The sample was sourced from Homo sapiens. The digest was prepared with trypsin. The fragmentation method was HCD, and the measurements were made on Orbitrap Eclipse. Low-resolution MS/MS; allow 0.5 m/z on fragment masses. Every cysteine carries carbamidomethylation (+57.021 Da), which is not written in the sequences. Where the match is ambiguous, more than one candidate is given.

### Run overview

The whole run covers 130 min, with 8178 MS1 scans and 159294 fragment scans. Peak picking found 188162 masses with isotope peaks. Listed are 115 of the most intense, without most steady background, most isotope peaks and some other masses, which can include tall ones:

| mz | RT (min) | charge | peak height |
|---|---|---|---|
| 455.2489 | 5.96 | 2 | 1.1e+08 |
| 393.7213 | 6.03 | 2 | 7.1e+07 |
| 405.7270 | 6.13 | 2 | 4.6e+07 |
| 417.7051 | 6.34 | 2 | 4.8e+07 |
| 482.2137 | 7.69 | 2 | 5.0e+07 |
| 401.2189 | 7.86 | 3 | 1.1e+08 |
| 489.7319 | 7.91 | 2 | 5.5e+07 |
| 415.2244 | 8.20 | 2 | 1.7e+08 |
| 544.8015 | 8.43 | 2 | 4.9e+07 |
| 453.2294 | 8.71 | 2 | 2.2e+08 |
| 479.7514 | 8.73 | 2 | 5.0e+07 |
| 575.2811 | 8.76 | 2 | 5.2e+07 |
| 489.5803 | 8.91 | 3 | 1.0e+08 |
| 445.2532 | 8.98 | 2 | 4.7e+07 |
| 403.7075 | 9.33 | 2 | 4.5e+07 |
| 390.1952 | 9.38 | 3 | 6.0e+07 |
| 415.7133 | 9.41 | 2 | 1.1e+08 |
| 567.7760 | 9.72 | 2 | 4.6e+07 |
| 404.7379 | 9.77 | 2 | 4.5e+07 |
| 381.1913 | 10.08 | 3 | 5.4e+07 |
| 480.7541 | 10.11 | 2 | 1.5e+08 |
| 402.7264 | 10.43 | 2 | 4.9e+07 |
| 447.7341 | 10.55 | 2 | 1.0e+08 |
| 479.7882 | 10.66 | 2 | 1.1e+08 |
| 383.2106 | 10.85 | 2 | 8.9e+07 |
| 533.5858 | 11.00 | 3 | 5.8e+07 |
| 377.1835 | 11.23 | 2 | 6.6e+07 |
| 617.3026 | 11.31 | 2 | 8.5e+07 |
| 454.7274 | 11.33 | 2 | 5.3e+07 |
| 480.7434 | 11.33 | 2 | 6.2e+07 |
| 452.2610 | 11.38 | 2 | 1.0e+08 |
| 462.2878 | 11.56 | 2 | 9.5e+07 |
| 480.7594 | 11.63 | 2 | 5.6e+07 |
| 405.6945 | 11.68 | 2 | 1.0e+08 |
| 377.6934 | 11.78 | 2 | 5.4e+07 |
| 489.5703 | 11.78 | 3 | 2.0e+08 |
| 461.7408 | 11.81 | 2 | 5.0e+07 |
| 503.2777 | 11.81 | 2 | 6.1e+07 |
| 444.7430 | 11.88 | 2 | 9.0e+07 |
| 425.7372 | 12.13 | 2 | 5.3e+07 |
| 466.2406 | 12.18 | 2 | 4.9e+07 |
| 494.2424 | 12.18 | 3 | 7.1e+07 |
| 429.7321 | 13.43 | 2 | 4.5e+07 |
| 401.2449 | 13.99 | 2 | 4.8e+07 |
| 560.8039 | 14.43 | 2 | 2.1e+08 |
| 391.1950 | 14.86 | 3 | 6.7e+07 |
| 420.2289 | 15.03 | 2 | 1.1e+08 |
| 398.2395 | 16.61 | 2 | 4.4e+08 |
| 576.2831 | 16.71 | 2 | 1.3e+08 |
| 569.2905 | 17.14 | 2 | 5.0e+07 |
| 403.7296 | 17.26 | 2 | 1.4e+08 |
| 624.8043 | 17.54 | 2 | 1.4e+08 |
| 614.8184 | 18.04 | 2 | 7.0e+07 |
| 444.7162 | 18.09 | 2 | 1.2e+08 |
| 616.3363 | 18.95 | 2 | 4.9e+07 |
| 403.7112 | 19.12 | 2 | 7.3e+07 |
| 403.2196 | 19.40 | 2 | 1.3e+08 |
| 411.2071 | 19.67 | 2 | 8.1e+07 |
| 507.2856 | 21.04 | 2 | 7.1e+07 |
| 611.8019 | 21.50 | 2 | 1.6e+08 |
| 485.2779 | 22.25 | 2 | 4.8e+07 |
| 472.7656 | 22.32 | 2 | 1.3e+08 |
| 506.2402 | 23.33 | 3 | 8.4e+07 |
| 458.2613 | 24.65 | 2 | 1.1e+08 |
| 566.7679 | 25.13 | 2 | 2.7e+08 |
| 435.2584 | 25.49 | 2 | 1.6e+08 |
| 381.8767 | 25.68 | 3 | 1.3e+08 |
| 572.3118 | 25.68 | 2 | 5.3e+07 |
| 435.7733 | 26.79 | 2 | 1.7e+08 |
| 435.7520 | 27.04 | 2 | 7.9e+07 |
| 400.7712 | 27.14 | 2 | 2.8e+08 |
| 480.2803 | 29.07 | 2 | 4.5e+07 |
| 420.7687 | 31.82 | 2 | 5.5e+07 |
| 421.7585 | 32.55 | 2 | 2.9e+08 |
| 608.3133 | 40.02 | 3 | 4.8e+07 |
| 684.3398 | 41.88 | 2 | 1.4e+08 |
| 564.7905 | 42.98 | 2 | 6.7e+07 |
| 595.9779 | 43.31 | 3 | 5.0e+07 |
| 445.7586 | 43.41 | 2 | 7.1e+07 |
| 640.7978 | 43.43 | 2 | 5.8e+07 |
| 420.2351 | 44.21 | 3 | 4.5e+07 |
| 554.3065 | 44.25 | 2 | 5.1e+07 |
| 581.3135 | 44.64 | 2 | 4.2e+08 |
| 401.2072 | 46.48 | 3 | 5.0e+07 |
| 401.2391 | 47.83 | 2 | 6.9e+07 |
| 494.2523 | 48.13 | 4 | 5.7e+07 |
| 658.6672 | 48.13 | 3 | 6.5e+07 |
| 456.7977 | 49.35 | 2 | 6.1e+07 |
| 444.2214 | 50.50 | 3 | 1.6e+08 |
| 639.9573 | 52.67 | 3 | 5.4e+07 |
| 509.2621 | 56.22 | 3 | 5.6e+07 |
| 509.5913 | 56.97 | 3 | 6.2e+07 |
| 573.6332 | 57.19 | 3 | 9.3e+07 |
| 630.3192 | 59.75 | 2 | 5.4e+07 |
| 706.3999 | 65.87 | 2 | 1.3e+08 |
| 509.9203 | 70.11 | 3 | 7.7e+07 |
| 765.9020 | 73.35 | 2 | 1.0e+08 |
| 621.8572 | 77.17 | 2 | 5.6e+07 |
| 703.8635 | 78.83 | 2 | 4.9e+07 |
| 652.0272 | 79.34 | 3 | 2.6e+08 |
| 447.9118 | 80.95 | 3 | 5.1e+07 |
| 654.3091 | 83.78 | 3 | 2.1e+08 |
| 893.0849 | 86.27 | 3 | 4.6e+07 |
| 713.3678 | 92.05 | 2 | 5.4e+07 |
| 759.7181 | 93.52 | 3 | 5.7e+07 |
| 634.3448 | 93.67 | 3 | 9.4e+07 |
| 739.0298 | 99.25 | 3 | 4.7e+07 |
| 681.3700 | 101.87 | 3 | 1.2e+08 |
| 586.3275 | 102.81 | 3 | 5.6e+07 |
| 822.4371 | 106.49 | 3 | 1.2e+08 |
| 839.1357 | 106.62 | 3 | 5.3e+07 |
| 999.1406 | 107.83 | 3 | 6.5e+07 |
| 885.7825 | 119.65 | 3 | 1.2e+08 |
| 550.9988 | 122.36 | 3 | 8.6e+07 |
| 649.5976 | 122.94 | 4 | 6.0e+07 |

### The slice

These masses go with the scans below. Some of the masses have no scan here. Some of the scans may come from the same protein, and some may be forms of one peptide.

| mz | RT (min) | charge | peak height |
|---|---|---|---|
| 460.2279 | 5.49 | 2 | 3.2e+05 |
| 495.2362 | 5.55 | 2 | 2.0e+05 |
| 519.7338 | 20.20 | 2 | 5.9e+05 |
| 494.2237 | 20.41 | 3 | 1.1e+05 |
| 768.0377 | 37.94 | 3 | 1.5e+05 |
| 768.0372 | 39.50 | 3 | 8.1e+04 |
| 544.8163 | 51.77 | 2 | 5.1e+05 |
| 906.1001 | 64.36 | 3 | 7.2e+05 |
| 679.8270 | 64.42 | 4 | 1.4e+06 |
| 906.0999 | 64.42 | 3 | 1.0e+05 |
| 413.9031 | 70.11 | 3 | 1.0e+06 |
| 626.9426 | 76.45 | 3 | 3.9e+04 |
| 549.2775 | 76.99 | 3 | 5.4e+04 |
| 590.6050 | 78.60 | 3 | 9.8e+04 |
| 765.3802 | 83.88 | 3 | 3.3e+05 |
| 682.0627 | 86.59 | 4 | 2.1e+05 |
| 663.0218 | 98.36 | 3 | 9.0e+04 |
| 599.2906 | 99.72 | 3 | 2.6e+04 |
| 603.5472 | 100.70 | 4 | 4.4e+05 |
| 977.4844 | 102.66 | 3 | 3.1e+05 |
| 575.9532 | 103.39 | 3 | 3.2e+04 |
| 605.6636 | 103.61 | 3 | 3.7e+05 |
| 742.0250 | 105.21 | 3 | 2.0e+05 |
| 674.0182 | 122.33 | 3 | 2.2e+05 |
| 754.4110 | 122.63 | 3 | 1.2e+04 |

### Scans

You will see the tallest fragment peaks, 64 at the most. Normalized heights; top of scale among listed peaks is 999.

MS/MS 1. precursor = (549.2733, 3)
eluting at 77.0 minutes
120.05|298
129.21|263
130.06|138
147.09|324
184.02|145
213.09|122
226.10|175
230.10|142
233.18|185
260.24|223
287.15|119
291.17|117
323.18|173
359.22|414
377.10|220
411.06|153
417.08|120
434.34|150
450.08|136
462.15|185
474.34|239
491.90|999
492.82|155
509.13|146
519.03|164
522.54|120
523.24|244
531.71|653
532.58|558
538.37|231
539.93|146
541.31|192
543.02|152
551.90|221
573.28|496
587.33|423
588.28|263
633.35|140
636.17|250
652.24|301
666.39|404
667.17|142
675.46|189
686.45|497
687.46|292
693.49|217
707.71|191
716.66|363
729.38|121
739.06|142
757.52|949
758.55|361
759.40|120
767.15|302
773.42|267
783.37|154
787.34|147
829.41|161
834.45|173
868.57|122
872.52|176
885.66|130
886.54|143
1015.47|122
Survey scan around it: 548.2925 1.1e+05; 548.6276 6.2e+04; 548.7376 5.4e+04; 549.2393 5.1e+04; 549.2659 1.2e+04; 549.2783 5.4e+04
Likeliest peptide: EASSQAGAVSVSTPNAGL (60%)
Protein: Isoform 2 of Neuroblast differentiation-associated protein AHNAK (AHNAK, Q09666-2), if the peptide is right
Fragment ions: y3 = 260.24 | b9-H2O = 783.37 | y11 = 1015.47 | b16++ = 729.38

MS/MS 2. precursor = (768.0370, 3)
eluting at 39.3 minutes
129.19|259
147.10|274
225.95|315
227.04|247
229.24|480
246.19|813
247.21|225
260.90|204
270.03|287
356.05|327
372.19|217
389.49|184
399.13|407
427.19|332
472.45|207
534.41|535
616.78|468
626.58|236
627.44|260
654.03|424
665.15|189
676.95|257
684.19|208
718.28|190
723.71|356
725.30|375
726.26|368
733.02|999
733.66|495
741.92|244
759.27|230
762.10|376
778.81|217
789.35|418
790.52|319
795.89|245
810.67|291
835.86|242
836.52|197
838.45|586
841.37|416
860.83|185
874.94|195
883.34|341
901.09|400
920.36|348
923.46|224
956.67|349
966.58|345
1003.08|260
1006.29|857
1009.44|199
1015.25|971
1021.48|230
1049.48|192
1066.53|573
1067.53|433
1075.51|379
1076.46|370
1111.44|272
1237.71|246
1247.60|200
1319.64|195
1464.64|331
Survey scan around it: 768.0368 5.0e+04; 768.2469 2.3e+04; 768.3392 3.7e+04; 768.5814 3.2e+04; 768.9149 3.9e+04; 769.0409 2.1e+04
Likeliest peptide: APEEQGLLPN(+0.98)GEPSQHSSAPQK (50%) or APEEQGLLPNGEPSQ(+0.98)HSSAPQK (25%) or APEEQGLLPNGEPSQHSSAPQ(+0.98)K (10%)
Protein: Actin filament-associated protein 1-like 2 (AFAP1L2, Q8N4X5)
Fragment ions (best match): y14++ = 733.02 | b8 = 838.45 | y10 = 1066.53 | y15++ = 789.35 | parent-H2O+++ = 762.10 | b7 = 725.30 | b4 = 427.19 | y14 = 1464.64 | a3 = 270.03 | y1 = 147.10 | y19++ = 1003.08 | y1-H2O = 129.19 | y3 = 372.19 | y13++ = 684.19 | y10-NH3 = 1049.48

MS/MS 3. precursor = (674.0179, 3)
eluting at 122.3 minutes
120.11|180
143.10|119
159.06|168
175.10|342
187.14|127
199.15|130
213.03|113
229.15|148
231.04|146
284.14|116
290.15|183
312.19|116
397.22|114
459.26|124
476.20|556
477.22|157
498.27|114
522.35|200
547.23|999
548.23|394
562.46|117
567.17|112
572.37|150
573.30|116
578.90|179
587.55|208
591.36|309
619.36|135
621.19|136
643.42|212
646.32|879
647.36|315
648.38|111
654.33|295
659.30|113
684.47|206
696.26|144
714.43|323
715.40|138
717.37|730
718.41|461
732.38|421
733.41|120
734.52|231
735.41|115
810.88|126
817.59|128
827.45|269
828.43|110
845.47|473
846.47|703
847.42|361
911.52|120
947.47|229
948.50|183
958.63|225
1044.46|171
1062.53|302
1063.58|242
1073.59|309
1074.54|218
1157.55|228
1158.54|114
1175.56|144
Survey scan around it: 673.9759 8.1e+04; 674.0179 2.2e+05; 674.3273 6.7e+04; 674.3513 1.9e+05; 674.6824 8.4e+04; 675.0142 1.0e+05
Likeliest peptide: LPSVTSFILDTEAVAWDR (99%)
Protein: DNA ligase 1 (LIG1, P18858)
Fragment ions: y4 = 547.23 | y5 = 646.32 | y6 = 717.37 | y7 = 846.47 | y3 = 476.20 | b8 = 845.47 | b7 = 732.38 | y4 isotope = 548.23 | y7 isotope = 847.42 | y1 = 175.10 | b7-H2O = 714.43 | y5 isotope = 647.36 | b10 = 1073.59 | y9 = 1062.53 | b8-H2O = 827.45 | y9 isotope = 1063.58 | y8 = 947.47 | y10-H2O = 1157.55 | b9 = 958.63 | b10 isotope = 1074.54 | b12-H2O++ = 643.42 | y2 = 290.15 | imm. F = 120.11 | b11-H2O++ = 578.90 | y9-H2O = 1044.46 | imm. W = 159.06 | y3 isotope = 477.22 | y10 = 1175.56 | b7-H2O isotope = 715.40 | b7 isotope = 733.41 | b5 = 498.27 | y10-H2O isotope = 1158.54 | b4 = 397.22

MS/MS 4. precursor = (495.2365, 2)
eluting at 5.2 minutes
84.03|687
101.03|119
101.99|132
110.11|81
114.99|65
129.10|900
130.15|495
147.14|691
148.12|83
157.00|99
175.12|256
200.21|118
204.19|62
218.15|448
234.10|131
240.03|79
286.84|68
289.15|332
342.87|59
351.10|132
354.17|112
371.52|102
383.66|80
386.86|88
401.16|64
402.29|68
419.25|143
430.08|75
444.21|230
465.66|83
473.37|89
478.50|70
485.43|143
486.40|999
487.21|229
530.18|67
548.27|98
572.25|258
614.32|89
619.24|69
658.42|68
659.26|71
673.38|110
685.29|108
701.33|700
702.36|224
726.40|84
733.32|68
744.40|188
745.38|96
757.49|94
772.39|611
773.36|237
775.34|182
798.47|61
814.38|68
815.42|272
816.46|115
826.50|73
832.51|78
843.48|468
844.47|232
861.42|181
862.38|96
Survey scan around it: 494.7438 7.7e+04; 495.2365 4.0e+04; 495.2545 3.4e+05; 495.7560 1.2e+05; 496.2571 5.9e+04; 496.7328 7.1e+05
Likeliest peptide: QQNAESQGK (99%)
Protein: Actin filament-associated protein 1-like 2 (AFAP1L2, Q8N4X5)
Fragment ions: parent-H2O++ = 486.40 | y1-H2O = 129.10 | y1 = 147.14 | b8 = 843.48 | b8 isotope = 844.47 | y8 = 861.42 | y4 = 419.25 | a1 = 101.03 | b3-NH3 = 354.17 | y5 = 548.27 | y8 isotope = 862.38 | b2-NH3 = 240.03 | b8-NH3 = 826.50 | y6 = 619.24 | b6 = 658.42 | y4-NH3 = 402.29 | y7 = 733.32 | y5-H2O = 530.18 | y4-H2O = 401.16 | y2 = 204.19

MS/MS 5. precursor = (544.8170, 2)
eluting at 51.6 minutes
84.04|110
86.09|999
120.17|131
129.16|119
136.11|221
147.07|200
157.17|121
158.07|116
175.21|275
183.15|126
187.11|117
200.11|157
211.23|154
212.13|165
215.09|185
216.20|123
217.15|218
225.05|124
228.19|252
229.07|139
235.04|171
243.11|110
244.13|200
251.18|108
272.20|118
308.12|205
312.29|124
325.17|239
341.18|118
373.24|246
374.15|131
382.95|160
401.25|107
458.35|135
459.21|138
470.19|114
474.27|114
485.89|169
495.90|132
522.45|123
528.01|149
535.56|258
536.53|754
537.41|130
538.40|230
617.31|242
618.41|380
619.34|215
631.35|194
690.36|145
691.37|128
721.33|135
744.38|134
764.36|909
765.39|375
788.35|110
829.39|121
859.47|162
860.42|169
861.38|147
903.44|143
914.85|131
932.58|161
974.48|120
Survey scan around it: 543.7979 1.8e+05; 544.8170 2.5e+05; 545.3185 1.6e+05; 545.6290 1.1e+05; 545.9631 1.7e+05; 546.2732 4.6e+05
Likeliest peptide: no peptide assigned

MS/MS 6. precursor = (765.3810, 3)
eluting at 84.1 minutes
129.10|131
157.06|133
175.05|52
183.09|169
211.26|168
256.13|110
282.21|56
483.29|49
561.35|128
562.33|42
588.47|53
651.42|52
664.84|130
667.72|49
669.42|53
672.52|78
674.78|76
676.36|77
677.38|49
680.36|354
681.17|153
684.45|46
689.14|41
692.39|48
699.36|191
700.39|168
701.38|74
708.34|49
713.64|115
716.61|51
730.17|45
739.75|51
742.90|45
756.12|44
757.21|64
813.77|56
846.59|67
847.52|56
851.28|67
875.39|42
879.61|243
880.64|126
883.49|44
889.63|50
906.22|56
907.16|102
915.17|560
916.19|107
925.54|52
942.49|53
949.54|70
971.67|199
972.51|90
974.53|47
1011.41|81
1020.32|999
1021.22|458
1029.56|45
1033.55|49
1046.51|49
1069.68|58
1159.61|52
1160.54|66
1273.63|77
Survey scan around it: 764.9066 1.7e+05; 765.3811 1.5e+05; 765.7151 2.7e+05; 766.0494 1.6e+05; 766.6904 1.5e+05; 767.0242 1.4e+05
Likeliest peptide: unassigned

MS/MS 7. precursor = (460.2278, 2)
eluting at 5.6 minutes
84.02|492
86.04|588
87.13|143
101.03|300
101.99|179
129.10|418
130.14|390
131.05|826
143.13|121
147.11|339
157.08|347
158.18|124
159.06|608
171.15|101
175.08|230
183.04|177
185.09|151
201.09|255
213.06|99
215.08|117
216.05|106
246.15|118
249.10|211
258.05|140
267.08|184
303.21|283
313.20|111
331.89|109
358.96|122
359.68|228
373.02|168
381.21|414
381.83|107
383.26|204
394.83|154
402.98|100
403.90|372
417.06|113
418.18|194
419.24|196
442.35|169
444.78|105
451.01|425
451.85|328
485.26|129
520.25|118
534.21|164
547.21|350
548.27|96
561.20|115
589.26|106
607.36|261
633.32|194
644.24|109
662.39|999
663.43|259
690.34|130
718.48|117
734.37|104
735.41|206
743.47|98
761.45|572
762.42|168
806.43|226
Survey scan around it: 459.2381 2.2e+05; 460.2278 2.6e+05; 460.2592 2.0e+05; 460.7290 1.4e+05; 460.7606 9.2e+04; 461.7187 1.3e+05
Likeliest peptide: SAVDEDRK (99%)
Protein: Cullin-2 (CUL2, Q13617)
Fragment ions: y5 = 662.39 | a2 = 131.05 | b2 = 159.06 | y6 = 761.45 | parent-H2O++ = 451.01 | y1-H2O = 129.10 | y6++ = 381.21 | y4 = 547.21 | y1 = 147.11 | y2 = 303.21 | y5 isotope = 663.43 | y3 = 418.18 | y6 isotope = 762.42 | b3 = 258.05 | y5++ = 331.89 | y4 isotope = 548.27

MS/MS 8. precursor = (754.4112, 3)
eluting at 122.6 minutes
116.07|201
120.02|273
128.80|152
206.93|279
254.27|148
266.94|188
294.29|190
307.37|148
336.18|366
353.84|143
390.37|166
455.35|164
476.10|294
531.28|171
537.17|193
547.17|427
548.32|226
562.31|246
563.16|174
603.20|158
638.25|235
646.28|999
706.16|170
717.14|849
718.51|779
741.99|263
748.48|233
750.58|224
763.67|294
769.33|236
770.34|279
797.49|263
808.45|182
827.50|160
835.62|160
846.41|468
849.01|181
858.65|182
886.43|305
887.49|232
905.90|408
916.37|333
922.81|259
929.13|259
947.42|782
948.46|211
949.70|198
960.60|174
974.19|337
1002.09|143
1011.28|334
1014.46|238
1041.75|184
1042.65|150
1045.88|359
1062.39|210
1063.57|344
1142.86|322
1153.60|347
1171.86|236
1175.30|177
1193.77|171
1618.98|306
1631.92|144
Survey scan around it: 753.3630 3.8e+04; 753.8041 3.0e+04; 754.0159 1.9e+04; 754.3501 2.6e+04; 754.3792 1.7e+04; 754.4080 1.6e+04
Against scan 3, the neutral mass is about 241.18 Da heavier. Recurring here: scan 3's y3, y4, y5, y7, y8 and y9. Shifted by that mass: scan 3's b4 to 638.25 (b6 here).
Likeliest peptide: IKLPSVTSFILDTEAVAWDR (99%)
Protein: DNA ligase 1 (LIG1, P18858)
Fragment ions: y5 = 646.28 | y6 or y19+++ = 717.14 | y8 = 947.42 | y12++ = 718.51 | y7 = 846.41 | y4 = 547.17 | y16++ = 905.90 | y3 = 476.10 | imm. F = 120.02 | b6 = 638.25 | parent-H2O+++ = 748.48 | y8 isotope = 948.46 | y9 = 1062.39 | b8-H2O or b15++ = 808.45 | b16-H2O++ = 849.01

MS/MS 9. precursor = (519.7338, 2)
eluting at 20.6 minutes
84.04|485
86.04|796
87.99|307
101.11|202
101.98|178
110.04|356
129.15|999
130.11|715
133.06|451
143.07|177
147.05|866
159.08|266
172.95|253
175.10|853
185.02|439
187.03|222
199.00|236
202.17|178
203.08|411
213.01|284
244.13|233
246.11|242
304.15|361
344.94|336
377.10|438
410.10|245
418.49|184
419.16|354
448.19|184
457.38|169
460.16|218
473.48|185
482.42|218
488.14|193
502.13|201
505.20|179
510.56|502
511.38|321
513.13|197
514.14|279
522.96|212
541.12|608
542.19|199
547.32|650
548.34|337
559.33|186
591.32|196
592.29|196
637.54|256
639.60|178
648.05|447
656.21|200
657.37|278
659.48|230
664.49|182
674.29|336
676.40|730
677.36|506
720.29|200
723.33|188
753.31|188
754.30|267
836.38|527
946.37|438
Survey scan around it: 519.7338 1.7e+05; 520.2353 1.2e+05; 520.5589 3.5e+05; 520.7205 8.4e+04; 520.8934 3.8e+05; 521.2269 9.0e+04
Likeliest peptide: DSCEGLMVK (95%)
Protein: DNA ligase 1 (LIG1, P18858)
Fragment ions: y1-H2O = 129.15 | y1 = 147.05 | a2 = 175.10 | imm. L/I = 86.04 | y6 = 676.40 | y5 = 547.32 | y7 = 836.38 | parent-H2O++ = 510.56 | b2-H2O = 185.02 | y3 = 377.10 | b2 = 203.08 | y7++ = 419.16 | a1 = 87.99 | y2 = 246.11

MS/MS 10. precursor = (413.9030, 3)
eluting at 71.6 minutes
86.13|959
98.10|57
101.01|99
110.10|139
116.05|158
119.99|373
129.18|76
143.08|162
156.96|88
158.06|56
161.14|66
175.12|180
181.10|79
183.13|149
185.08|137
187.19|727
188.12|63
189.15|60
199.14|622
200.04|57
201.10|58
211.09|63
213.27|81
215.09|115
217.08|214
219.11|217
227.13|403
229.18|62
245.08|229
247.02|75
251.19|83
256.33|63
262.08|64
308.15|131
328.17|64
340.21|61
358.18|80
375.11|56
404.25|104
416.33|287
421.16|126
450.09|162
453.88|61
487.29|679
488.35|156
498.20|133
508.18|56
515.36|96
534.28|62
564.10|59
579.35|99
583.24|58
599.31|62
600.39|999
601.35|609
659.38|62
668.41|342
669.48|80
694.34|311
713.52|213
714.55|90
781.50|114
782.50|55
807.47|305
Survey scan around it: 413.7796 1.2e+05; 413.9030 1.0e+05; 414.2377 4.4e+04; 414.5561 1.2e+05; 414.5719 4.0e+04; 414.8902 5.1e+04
Likeliest peptide: unassigned

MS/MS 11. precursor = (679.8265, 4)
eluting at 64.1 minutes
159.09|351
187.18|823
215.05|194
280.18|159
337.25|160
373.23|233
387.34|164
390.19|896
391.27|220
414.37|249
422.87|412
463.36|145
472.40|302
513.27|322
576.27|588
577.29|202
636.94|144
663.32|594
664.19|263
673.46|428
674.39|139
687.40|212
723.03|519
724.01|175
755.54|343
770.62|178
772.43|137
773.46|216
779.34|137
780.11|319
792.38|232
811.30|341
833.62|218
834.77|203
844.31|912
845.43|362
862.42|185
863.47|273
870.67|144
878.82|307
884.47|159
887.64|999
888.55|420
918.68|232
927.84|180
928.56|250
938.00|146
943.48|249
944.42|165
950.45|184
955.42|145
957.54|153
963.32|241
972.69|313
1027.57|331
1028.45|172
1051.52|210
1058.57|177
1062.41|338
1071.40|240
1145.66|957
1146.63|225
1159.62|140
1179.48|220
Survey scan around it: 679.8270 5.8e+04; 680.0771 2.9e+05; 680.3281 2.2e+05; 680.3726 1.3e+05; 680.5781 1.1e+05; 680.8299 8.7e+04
Likeliest peptide: NNRQPYAVSELAGHQTSAESWGTGR (99%)
Protein: Large ribosomal subunit protein uL4 (RPL4, P36578)
Fragment ions: y17++ = 887.64 | b7 or y16++ = 844.31 | y4 = 390.19 | y6 = 663.32 | y5 = 576.27 | y14++ = 723.03 | b7++ = 422.87 | imm. W = 159.09 | b19++ = 1027.57 | b4 = 513.27 | y19++ = 972.69 | b8++ = 472.40 | y8 = 863.47 | y6 isotope = 664.19 | b8 = 943.48 | b20++ = 1071.40 | b17-H2O++ = 918.68 | y7 = 792.38 | y4 isotope = 391.27 | y11 = 1179.48 | b15++ = 833.62 | b6 = 773.46 | y13++ = 687.40 | y10 = 1051.52 | y5 isotope = 577.29 | y9 = 950.45 | b17++ or y18-H2O++ = 927.84 | b8 isotope = 944.42 | b6++ = 387.34 | b11++ = 636.94 | b10 = 1159.62 | y15++ = 779.34

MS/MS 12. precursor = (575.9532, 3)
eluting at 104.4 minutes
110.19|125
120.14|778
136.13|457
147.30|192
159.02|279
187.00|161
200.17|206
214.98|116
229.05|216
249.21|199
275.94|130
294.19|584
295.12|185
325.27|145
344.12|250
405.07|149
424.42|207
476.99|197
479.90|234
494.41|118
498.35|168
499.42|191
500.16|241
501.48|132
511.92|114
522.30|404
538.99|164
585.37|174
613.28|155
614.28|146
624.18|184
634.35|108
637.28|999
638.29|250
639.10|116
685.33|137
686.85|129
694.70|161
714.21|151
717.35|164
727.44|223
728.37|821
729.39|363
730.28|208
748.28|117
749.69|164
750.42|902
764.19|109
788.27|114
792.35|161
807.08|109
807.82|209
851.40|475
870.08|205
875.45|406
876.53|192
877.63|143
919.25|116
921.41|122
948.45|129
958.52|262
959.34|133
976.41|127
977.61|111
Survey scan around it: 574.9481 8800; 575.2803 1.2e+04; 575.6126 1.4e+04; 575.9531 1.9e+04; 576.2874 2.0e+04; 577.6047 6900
Likeliest peptide: NNRDLDFTIDLDFK (99%)
Protein: Protein arginine N-methyltransferase 1 (PRMT1, Q99873)
Fragment ions: y5 = 637.28 | y6 = 750.42 | b6 = 728.37 | imm. F = 120.14 | y2 = 294.19 | y7 = 851.40 | b7 = 875.45 | y4 = 522.30 | b6 isotope = 729.39 | y5 isotope = 638.29 | b8-H2O++ = 479.90 | b2 = 229.05 | b7 isotope = 876.53 | y12++ = 749.69 | b5 = 613.28 | b8 = 976.41

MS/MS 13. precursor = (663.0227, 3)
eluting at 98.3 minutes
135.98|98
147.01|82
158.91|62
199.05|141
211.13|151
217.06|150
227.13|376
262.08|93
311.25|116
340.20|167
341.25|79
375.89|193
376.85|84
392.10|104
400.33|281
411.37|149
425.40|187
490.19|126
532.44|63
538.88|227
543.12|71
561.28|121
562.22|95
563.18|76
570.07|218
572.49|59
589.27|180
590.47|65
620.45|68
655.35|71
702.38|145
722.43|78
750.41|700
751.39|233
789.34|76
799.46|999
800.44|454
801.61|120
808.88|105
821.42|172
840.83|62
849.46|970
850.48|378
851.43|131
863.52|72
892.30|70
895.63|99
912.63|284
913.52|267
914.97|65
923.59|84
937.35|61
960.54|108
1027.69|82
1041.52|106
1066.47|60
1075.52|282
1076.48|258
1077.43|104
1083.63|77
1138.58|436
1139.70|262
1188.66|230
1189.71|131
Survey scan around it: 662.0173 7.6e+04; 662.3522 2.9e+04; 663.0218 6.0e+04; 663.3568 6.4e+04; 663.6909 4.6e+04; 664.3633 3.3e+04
Likeliest peptide: (+27.99)-GHRIEEVPELPLVVEDK (40%)
Protein: Large ribosomal subunit protein uL4 (RPL4, P36578), if the peptide is right
Fragment ions: y7 = 799.46 | b7 = 849.46 | b6 = 750.41 | y7 isotope = 800.44 | y10 = 1138.58 | b7 isotope = 850.48 | y8 = 912.63 | b9 = 1075.52 | y7++ = 400.33 | y10 isotope = 1139.70 | b6 isotope = 751.39 | b10 = 1188.66 | y10++ = 570.07 | b6++ = 375.89 | b7++ = 425.40 | y5 = 589.27 | a7 = 821.42 | y6 = 702.38 | b10 isotope = 1189.71 | y4 = 490.19 | b5++ = 311.25 | y9 = 1041.52 | y2 = 262.08 | y1 = 147.01 | a6 = 722.43 | b15++ = 863.52

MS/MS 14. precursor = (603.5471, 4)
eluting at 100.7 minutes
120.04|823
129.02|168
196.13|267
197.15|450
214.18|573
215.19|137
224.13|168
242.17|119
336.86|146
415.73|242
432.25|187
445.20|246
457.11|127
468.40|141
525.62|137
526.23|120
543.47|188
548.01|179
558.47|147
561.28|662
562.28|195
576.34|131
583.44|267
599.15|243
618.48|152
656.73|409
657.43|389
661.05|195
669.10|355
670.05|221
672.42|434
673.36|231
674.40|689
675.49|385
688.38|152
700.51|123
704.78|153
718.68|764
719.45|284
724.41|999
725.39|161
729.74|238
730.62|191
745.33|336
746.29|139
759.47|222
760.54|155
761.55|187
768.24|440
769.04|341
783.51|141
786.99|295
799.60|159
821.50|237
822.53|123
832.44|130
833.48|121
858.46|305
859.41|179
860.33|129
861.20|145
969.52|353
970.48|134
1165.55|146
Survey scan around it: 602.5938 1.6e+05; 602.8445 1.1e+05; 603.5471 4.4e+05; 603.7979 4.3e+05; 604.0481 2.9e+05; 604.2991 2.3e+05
Likeliest peptide: QLPFRGDDGIFDDNFIEERK (99%)
Protein: Sorting nexin-3 (SNX3, O60493)
Fragment ions: y18+++ = 724.41 | imm. F = 120.04 | y5 = 674.40 | y4 = 561.28 | a2 = 214.18 | b12-H2O++ = 672.42 | y10++ = 656.73 | y5 isotope = 675.49 | b14-H2O++ = 786.99 | y9++ = 583.44 | parent-H2O++++ = 599.15 | y6 = 821.50 | y4 isotope = 562.28 | y3 = 432.25 | y1-H2O = 129.02 | b2-H2O = 224.13 | y13++ = 799.60 | y9 = 1165.55 | y7++ or b4-H2O = 468.40 | y6 isotope = 822.53 | b2 = 242.17

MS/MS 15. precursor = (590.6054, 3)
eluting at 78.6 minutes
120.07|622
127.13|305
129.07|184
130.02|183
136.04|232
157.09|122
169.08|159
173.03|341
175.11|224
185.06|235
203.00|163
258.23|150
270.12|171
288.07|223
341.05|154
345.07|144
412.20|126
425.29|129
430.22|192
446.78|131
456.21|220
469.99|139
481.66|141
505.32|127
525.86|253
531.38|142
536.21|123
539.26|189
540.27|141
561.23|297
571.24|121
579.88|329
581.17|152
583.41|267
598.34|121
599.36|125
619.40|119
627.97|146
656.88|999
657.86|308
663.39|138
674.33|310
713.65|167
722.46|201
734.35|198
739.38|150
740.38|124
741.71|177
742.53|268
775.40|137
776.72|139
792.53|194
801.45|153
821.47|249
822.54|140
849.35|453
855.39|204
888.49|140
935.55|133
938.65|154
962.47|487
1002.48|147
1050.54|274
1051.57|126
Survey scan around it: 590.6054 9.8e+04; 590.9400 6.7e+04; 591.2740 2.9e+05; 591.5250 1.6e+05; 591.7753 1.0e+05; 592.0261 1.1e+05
Compared with scan 14, this peptide measures about 641.36 Da lighter. The peaks in common include scan 14's y4, y5, y6, y9++ and y10++.
Likeliest peptide: GDDGIFDDNFIEERK (99%)
Protein: Sorting nexin-3 (SNX3, O60493)
Fragment ions: y10++ = 656.88 | imm. F = 120.07 | b2 = 173.03 | y5 = 674.33 | y4 = 561.23 | y8 = 1050.54 | y9++ = 583.41 | y8++ = 525.86 | y6 = 821.47 | b3 = 288.07 | b13++ = 734.35 | a5 = 430.22 | y1-H2O = 129.07 | y11++ = 713.65 | b4 = 345.07 | y6 isotope = 822.54 | y7 = 935.55 | y8 isotope = 1051.57

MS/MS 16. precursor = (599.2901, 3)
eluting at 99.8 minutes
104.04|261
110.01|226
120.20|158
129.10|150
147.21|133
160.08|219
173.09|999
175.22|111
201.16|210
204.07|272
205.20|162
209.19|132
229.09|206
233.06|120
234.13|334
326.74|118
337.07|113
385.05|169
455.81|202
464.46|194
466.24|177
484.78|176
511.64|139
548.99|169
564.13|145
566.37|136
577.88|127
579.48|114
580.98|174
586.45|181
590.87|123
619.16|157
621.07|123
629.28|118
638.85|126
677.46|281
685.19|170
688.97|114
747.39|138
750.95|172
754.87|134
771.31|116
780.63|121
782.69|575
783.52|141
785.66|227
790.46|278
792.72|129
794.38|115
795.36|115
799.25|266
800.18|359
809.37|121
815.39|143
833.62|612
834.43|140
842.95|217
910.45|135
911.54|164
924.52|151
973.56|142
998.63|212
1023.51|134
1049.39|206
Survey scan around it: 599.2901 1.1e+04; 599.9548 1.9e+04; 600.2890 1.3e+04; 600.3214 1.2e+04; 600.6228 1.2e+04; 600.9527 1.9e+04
Likeliest peptide: MTSVCGHVMTLDFLGK (99%)
Protein: DNA topoisomerase 3-beta-1 (TOP3B, O95985)
Fragment ions: y14++ = 782.69 | y2 = 204.07 | imm. M = 104.04 | imm. H = 110.01 | y4 = 464.46 | y10++ = 580.98 | imm. F = 120.20 | y8 = 924.52 | y1-H2O = 129.10 | y9 = 1023.51 | y1 = 147.21 | b2 = 233.06

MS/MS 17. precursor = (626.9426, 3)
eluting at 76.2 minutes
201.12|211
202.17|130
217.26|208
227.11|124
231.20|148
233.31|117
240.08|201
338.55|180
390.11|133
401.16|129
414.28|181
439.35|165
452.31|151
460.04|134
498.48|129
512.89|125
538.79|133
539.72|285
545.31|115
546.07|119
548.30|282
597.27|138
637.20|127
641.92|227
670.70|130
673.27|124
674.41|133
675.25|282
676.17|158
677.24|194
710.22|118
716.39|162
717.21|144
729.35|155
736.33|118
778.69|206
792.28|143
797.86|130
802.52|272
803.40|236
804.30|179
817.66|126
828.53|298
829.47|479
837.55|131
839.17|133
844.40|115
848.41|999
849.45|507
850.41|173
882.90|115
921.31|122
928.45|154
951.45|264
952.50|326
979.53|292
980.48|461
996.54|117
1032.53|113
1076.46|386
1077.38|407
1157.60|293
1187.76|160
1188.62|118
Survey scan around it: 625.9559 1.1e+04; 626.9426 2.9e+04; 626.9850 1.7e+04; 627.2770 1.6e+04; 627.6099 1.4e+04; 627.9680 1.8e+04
Likeliest peptide: no reliable match

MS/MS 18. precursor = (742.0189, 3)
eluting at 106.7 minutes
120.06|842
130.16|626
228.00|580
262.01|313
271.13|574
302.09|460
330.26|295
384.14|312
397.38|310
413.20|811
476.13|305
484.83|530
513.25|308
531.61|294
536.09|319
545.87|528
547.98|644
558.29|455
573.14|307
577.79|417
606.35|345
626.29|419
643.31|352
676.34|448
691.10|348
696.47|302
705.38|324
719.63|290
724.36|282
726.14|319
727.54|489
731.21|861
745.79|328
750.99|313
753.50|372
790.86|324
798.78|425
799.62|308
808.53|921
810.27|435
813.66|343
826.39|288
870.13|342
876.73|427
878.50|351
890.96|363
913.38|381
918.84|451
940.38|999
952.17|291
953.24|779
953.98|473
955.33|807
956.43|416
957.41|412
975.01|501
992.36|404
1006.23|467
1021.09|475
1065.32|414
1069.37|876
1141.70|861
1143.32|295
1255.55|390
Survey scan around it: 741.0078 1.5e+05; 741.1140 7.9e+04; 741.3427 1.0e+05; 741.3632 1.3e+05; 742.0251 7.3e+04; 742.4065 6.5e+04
Likeliest peptide: unidentified

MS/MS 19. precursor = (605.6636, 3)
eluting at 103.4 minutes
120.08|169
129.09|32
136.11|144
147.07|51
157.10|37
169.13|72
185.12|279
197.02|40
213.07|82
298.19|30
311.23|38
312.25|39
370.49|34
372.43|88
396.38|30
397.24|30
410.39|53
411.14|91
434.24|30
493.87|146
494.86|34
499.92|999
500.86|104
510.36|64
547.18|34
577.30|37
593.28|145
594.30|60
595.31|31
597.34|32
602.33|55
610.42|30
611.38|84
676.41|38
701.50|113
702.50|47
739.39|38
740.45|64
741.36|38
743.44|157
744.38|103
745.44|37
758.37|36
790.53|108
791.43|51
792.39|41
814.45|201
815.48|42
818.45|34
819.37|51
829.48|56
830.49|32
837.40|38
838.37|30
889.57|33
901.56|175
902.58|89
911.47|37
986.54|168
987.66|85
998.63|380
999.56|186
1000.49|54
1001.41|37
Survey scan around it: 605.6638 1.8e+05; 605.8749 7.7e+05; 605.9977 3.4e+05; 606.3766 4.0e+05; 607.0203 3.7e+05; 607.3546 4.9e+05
Likeliest peptide: unassigned

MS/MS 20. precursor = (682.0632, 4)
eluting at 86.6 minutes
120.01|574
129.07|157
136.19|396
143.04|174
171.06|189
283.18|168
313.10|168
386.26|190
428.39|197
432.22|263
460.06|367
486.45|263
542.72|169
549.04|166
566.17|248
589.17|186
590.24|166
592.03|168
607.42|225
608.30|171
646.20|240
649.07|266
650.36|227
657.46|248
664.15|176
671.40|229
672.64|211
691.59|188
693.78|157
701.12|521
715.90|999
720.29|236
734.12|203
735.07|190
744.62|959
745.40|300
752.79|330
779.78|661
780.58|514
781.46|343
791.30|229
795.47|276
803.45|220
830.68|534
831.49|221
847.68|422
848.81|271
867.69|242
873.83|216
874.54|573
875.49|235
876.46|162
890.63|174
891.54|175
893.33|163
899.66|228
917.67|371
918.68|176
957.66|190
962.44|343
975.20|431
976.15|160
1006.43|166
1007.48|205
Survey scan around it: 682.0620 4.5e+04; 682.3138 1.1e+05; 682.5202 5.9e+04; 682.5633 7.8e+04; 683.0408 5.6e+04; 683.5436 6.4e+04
Likeliest peptide: EGSGFEGLDSSTASSMELEELRHEK (90%)
Protein: Golgin subfamily A member 5 (GOLGA5, Q8TBA6)
Fragment ions: y12++ = 744.62 | y13++ = 779.78 | imm. F = 120.01 | y14++ = 830.68 | y11++ or y19-H2O+++ = 701.12 | y17++ = 975.20 | y16++ = 917.67 | y10++ = 657.46 | b7-H2O = 646.20 | b6 = 607.42 | y15++ = 873.83 | b6-H2O = 589.17 | b7 = 664.15 | b4-H2O = 313.10 | y9++ = 592.03 | b18++ = 893.33 | y1-H2O = 129.07

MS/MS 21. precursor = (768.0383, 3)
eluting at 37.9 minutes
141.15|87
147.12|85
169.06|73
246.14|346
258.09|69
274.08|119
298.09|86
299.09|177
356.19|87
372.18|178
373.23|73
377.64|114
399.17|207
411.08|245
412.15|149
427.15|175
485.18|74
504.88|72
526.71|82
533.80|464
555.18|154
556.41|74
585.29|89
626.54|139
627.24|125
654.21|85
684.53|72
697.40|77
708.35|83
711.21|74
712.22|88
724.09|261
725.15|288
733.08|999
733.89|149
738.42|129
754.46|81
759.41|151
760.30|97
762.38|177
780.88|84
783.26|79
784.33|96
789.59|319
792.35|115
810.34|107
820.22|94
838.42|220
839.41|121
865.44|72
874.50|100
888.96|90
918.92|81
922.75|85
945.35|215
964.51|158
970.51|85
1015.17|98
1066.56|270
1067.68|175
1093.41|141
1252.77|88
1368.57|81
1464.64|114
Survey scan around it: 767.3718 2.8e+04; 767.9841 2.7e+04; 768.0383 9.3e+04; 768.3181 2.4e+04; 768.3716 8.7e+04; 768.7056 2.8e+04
Likeliest peptide: APEEQGLLPN(+0.98)GEPSQHSSAPQK (99%)
Protein: Actin filament-associated protein 1-like 2 (AFAP1L2, Q8N4X5)
Fragment ions: y14++ = 733.08 | y10++ = 533.80 | y15++ = 789.59 | y10 = 1066.56 | b8 = 838.42 | a4 or y11+++ = 399.17 | y3 = 372.18 | parent-H2O+++ = 762.38 | b4 = 427.15 | b5 = 555.18 | y12++ = 627.24 | b8 isotope = 839.41 | y7++ = 377.64 | y14 = 1464.64 | y17++ = 874.50 | y20+++ = 712.22 | a2 = 141.15 | b3 = 298.09 | y1 = 147.12 | b7-NH3 = 708.35 | y15+++ = 526.71 | y7 = 754.46 | a7 = 697.40 | b14++ = 711.21 | y9++ = 485.18 | b2 = 169.06 | y13++ = 684.53 | y2-NH3 = 258.09

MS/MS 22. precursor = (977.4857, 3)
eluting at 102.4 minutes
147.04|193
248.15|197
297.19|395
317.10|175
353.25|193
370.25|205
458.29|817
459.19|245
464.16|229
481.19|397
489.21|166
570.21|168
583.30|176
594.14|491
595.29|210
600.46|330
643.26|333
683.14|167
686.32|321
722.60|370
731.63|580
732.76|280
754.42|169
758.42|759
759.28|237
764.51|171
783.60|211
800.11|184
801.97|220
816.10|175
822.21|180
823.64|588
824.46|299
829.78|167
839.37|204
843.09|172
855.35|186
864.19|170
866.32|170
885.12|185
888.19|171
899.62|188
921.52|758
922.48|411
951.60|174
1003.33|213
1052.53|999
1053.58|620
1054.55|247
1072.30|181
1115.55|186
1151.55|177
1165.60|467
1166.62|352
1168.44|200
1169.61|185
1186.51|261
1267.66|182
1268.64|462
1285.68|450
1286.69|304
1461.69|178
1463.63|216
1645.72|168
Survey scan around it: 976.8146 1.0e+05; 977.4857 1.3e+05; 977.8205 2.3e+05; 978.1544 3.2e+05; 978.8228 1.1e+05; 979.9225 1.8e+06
Likeliest peptide: MGQLGLGNQTDAVPSPAQIMYN(+0.98)GQPITK (98%)
Protein: Protein RCC2 (RCC2, Q9P258)
Fragment ions: y9 = 1052.53 | y4 = 458.29 | y7 = 758.42 | y8 = 921.52 | y9 isotope = 1053.58 | y15++ = 823.64 | y13++ = 731.63 | y10 = 1165.60 | b13-NH3 = 1268.64 | b13 or b25++ = 1285.68 | y8 isotope = 922.48 | y10 isotope = 1166.62 | y6 = 643.26 | b6 = 600.46 | b12 = 1186.51 | y4 isotope = 459.19 | y7 isotope = 759.28 | y2 = 248.15 | y1 = 147.04 | y17-H2O++ or b9 = 899.62 | b11 = 1115.55 | b13-H2O = 1267.66 | y13 = 1461.69 | b6-NH3 or y10++ = 583.30 | b3 = 317.10 | y16-H2O++ = 864.19 | b8-NH3 = 754.42 | y15 = 1645.72 | y12++ or b14-H2O++ = 683.14

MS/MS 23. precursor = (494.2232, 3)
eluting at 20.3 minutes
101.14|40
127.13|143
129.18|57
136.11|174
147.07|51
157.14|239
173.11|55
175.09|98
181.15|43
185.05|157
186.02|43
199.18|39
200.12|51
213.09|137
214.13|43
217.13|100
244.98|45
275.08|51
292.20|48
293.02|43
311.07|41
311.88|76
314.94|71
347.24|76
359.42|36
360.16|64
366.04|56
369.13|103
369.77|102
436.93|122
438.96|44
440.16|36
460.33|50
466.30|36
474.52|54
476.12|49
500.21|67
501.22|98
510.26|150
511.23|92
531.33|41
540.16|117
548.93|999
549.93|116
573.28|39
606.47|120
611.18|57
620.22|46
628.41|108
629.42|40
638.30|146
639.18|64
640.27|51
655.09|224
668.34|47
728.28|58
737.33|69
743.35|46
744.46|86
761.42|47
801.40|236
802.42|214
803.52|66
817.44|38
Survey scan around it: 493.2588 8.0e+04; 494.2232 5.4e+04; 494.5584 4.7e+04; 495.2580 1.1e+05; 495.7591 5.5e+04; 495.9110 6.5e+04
Likeliest peptide: GDPDPFDDRHPGR (99%)
Protein: DDB1- and CUL4-associated factor 1 (DCAF1, Q9Y4B6)
Fragment ions: y9++ = 548.93 | y1-H2O = 157.14 | y11++ = 655.09 | y10++ = 606.47 | y6++ = 369.13 | y1 = 175.09 | b7 = 744.46 | y6 = 737.33 | b2 = 173.11 | y4 = 466.30

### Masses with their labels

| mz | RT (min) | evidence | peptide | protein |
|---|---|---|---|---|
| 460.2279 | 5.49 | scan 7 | SAVDEDRK | CUL2 |
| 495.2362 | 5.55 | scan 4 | QQNAESQGK | AFAP1L2 |
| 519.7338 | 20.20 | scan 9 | DSCEGLMVK | LIG1 |
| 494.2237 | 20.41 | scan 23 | GDPDPFDDRHPGR | DCAF1 |
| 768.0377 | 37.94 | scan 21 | APEEQGLLPN(+0.98)GEPSQHSSAPQK | AFAP1L2 |
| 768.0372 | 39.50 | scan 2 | APEEQGLLPN(+0.98)GEPSQHSSAPQK (site uncertain) | AFAP1L2 |
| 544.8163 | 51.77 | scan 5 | unknown | - |
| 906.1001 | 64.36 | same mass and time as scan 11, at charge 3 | NNRQPYAVSELAGHQTSAESWGTGR | RPL4 |
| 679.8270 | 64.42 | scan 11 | NNRQPYAVSELAGHQTSAESWGTGR | RPL4 |
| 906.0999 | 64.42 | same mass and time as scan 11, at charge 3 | NNRQPYAVSELAGHQTSAESWGTGR | RPL4 |
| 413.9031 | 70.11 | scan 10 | unknown | - |
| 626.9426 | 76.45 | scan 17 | unknown | - |
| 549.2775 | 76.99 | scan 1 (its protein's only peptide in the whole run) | EASSQAGAVSVSTPNAGL (uncertain) | AHNAK, if the peptide is right (rests on one peptide) |
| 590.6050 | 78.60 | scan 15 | GDDGIFDDNFIEERK | SNX3 |
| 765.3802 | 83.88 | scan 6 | unknown | - |
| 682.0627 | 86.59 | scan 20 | EGSGFEGLDSSTASSMELEELRHEK | GOLGA5 |
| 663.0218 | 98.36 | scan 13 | (+27.99)-GHRIEEVPELPLVVEDK (only a guess) | RPL4, if the peptide is right |
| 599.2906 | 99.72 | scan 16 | MTSVCGHVMTLDFLGK | TOP3B |
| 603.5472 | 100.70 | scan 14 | QLPFRGDDGIFDDNFIEERK | SNX3 |
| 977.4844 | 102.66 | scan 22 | MGQLGLGNQTDAVPSPAQIMYN(+0.98)GQPITK | RCC2 |
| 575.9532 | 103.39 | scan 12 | NNRDLDFTIDLDFK | PRMT1 |
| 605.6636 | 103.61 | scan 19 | unknown | - |
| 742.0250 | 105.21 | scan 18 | unknown | - |
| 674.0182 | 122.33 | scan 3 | LPSVTSFILDTEAVAWDR | LIG1 |
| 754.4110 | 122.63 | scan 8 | IKLPSVTSFILDTEAVAWDR | LIG1 |

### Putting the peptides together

- Scans 2, 4 and 21: 2 peptides of Actin filament-associated protein 1-like 2 (AFAP1L2, Q8N4X5). These scans cover residues 65-95 of its 818 residues.
- Scans 3, 8 and 9: 3 peptides of DNA ligase 1 (LIG1, P18858). These scans cover residues 608-627 and 717-725 of its 919 residues.
- Scans 14 and 15: 2 peptides of Sorting nexin-3 (SNX3, O60493). These scans cover residues 100-119 of its 162 residues.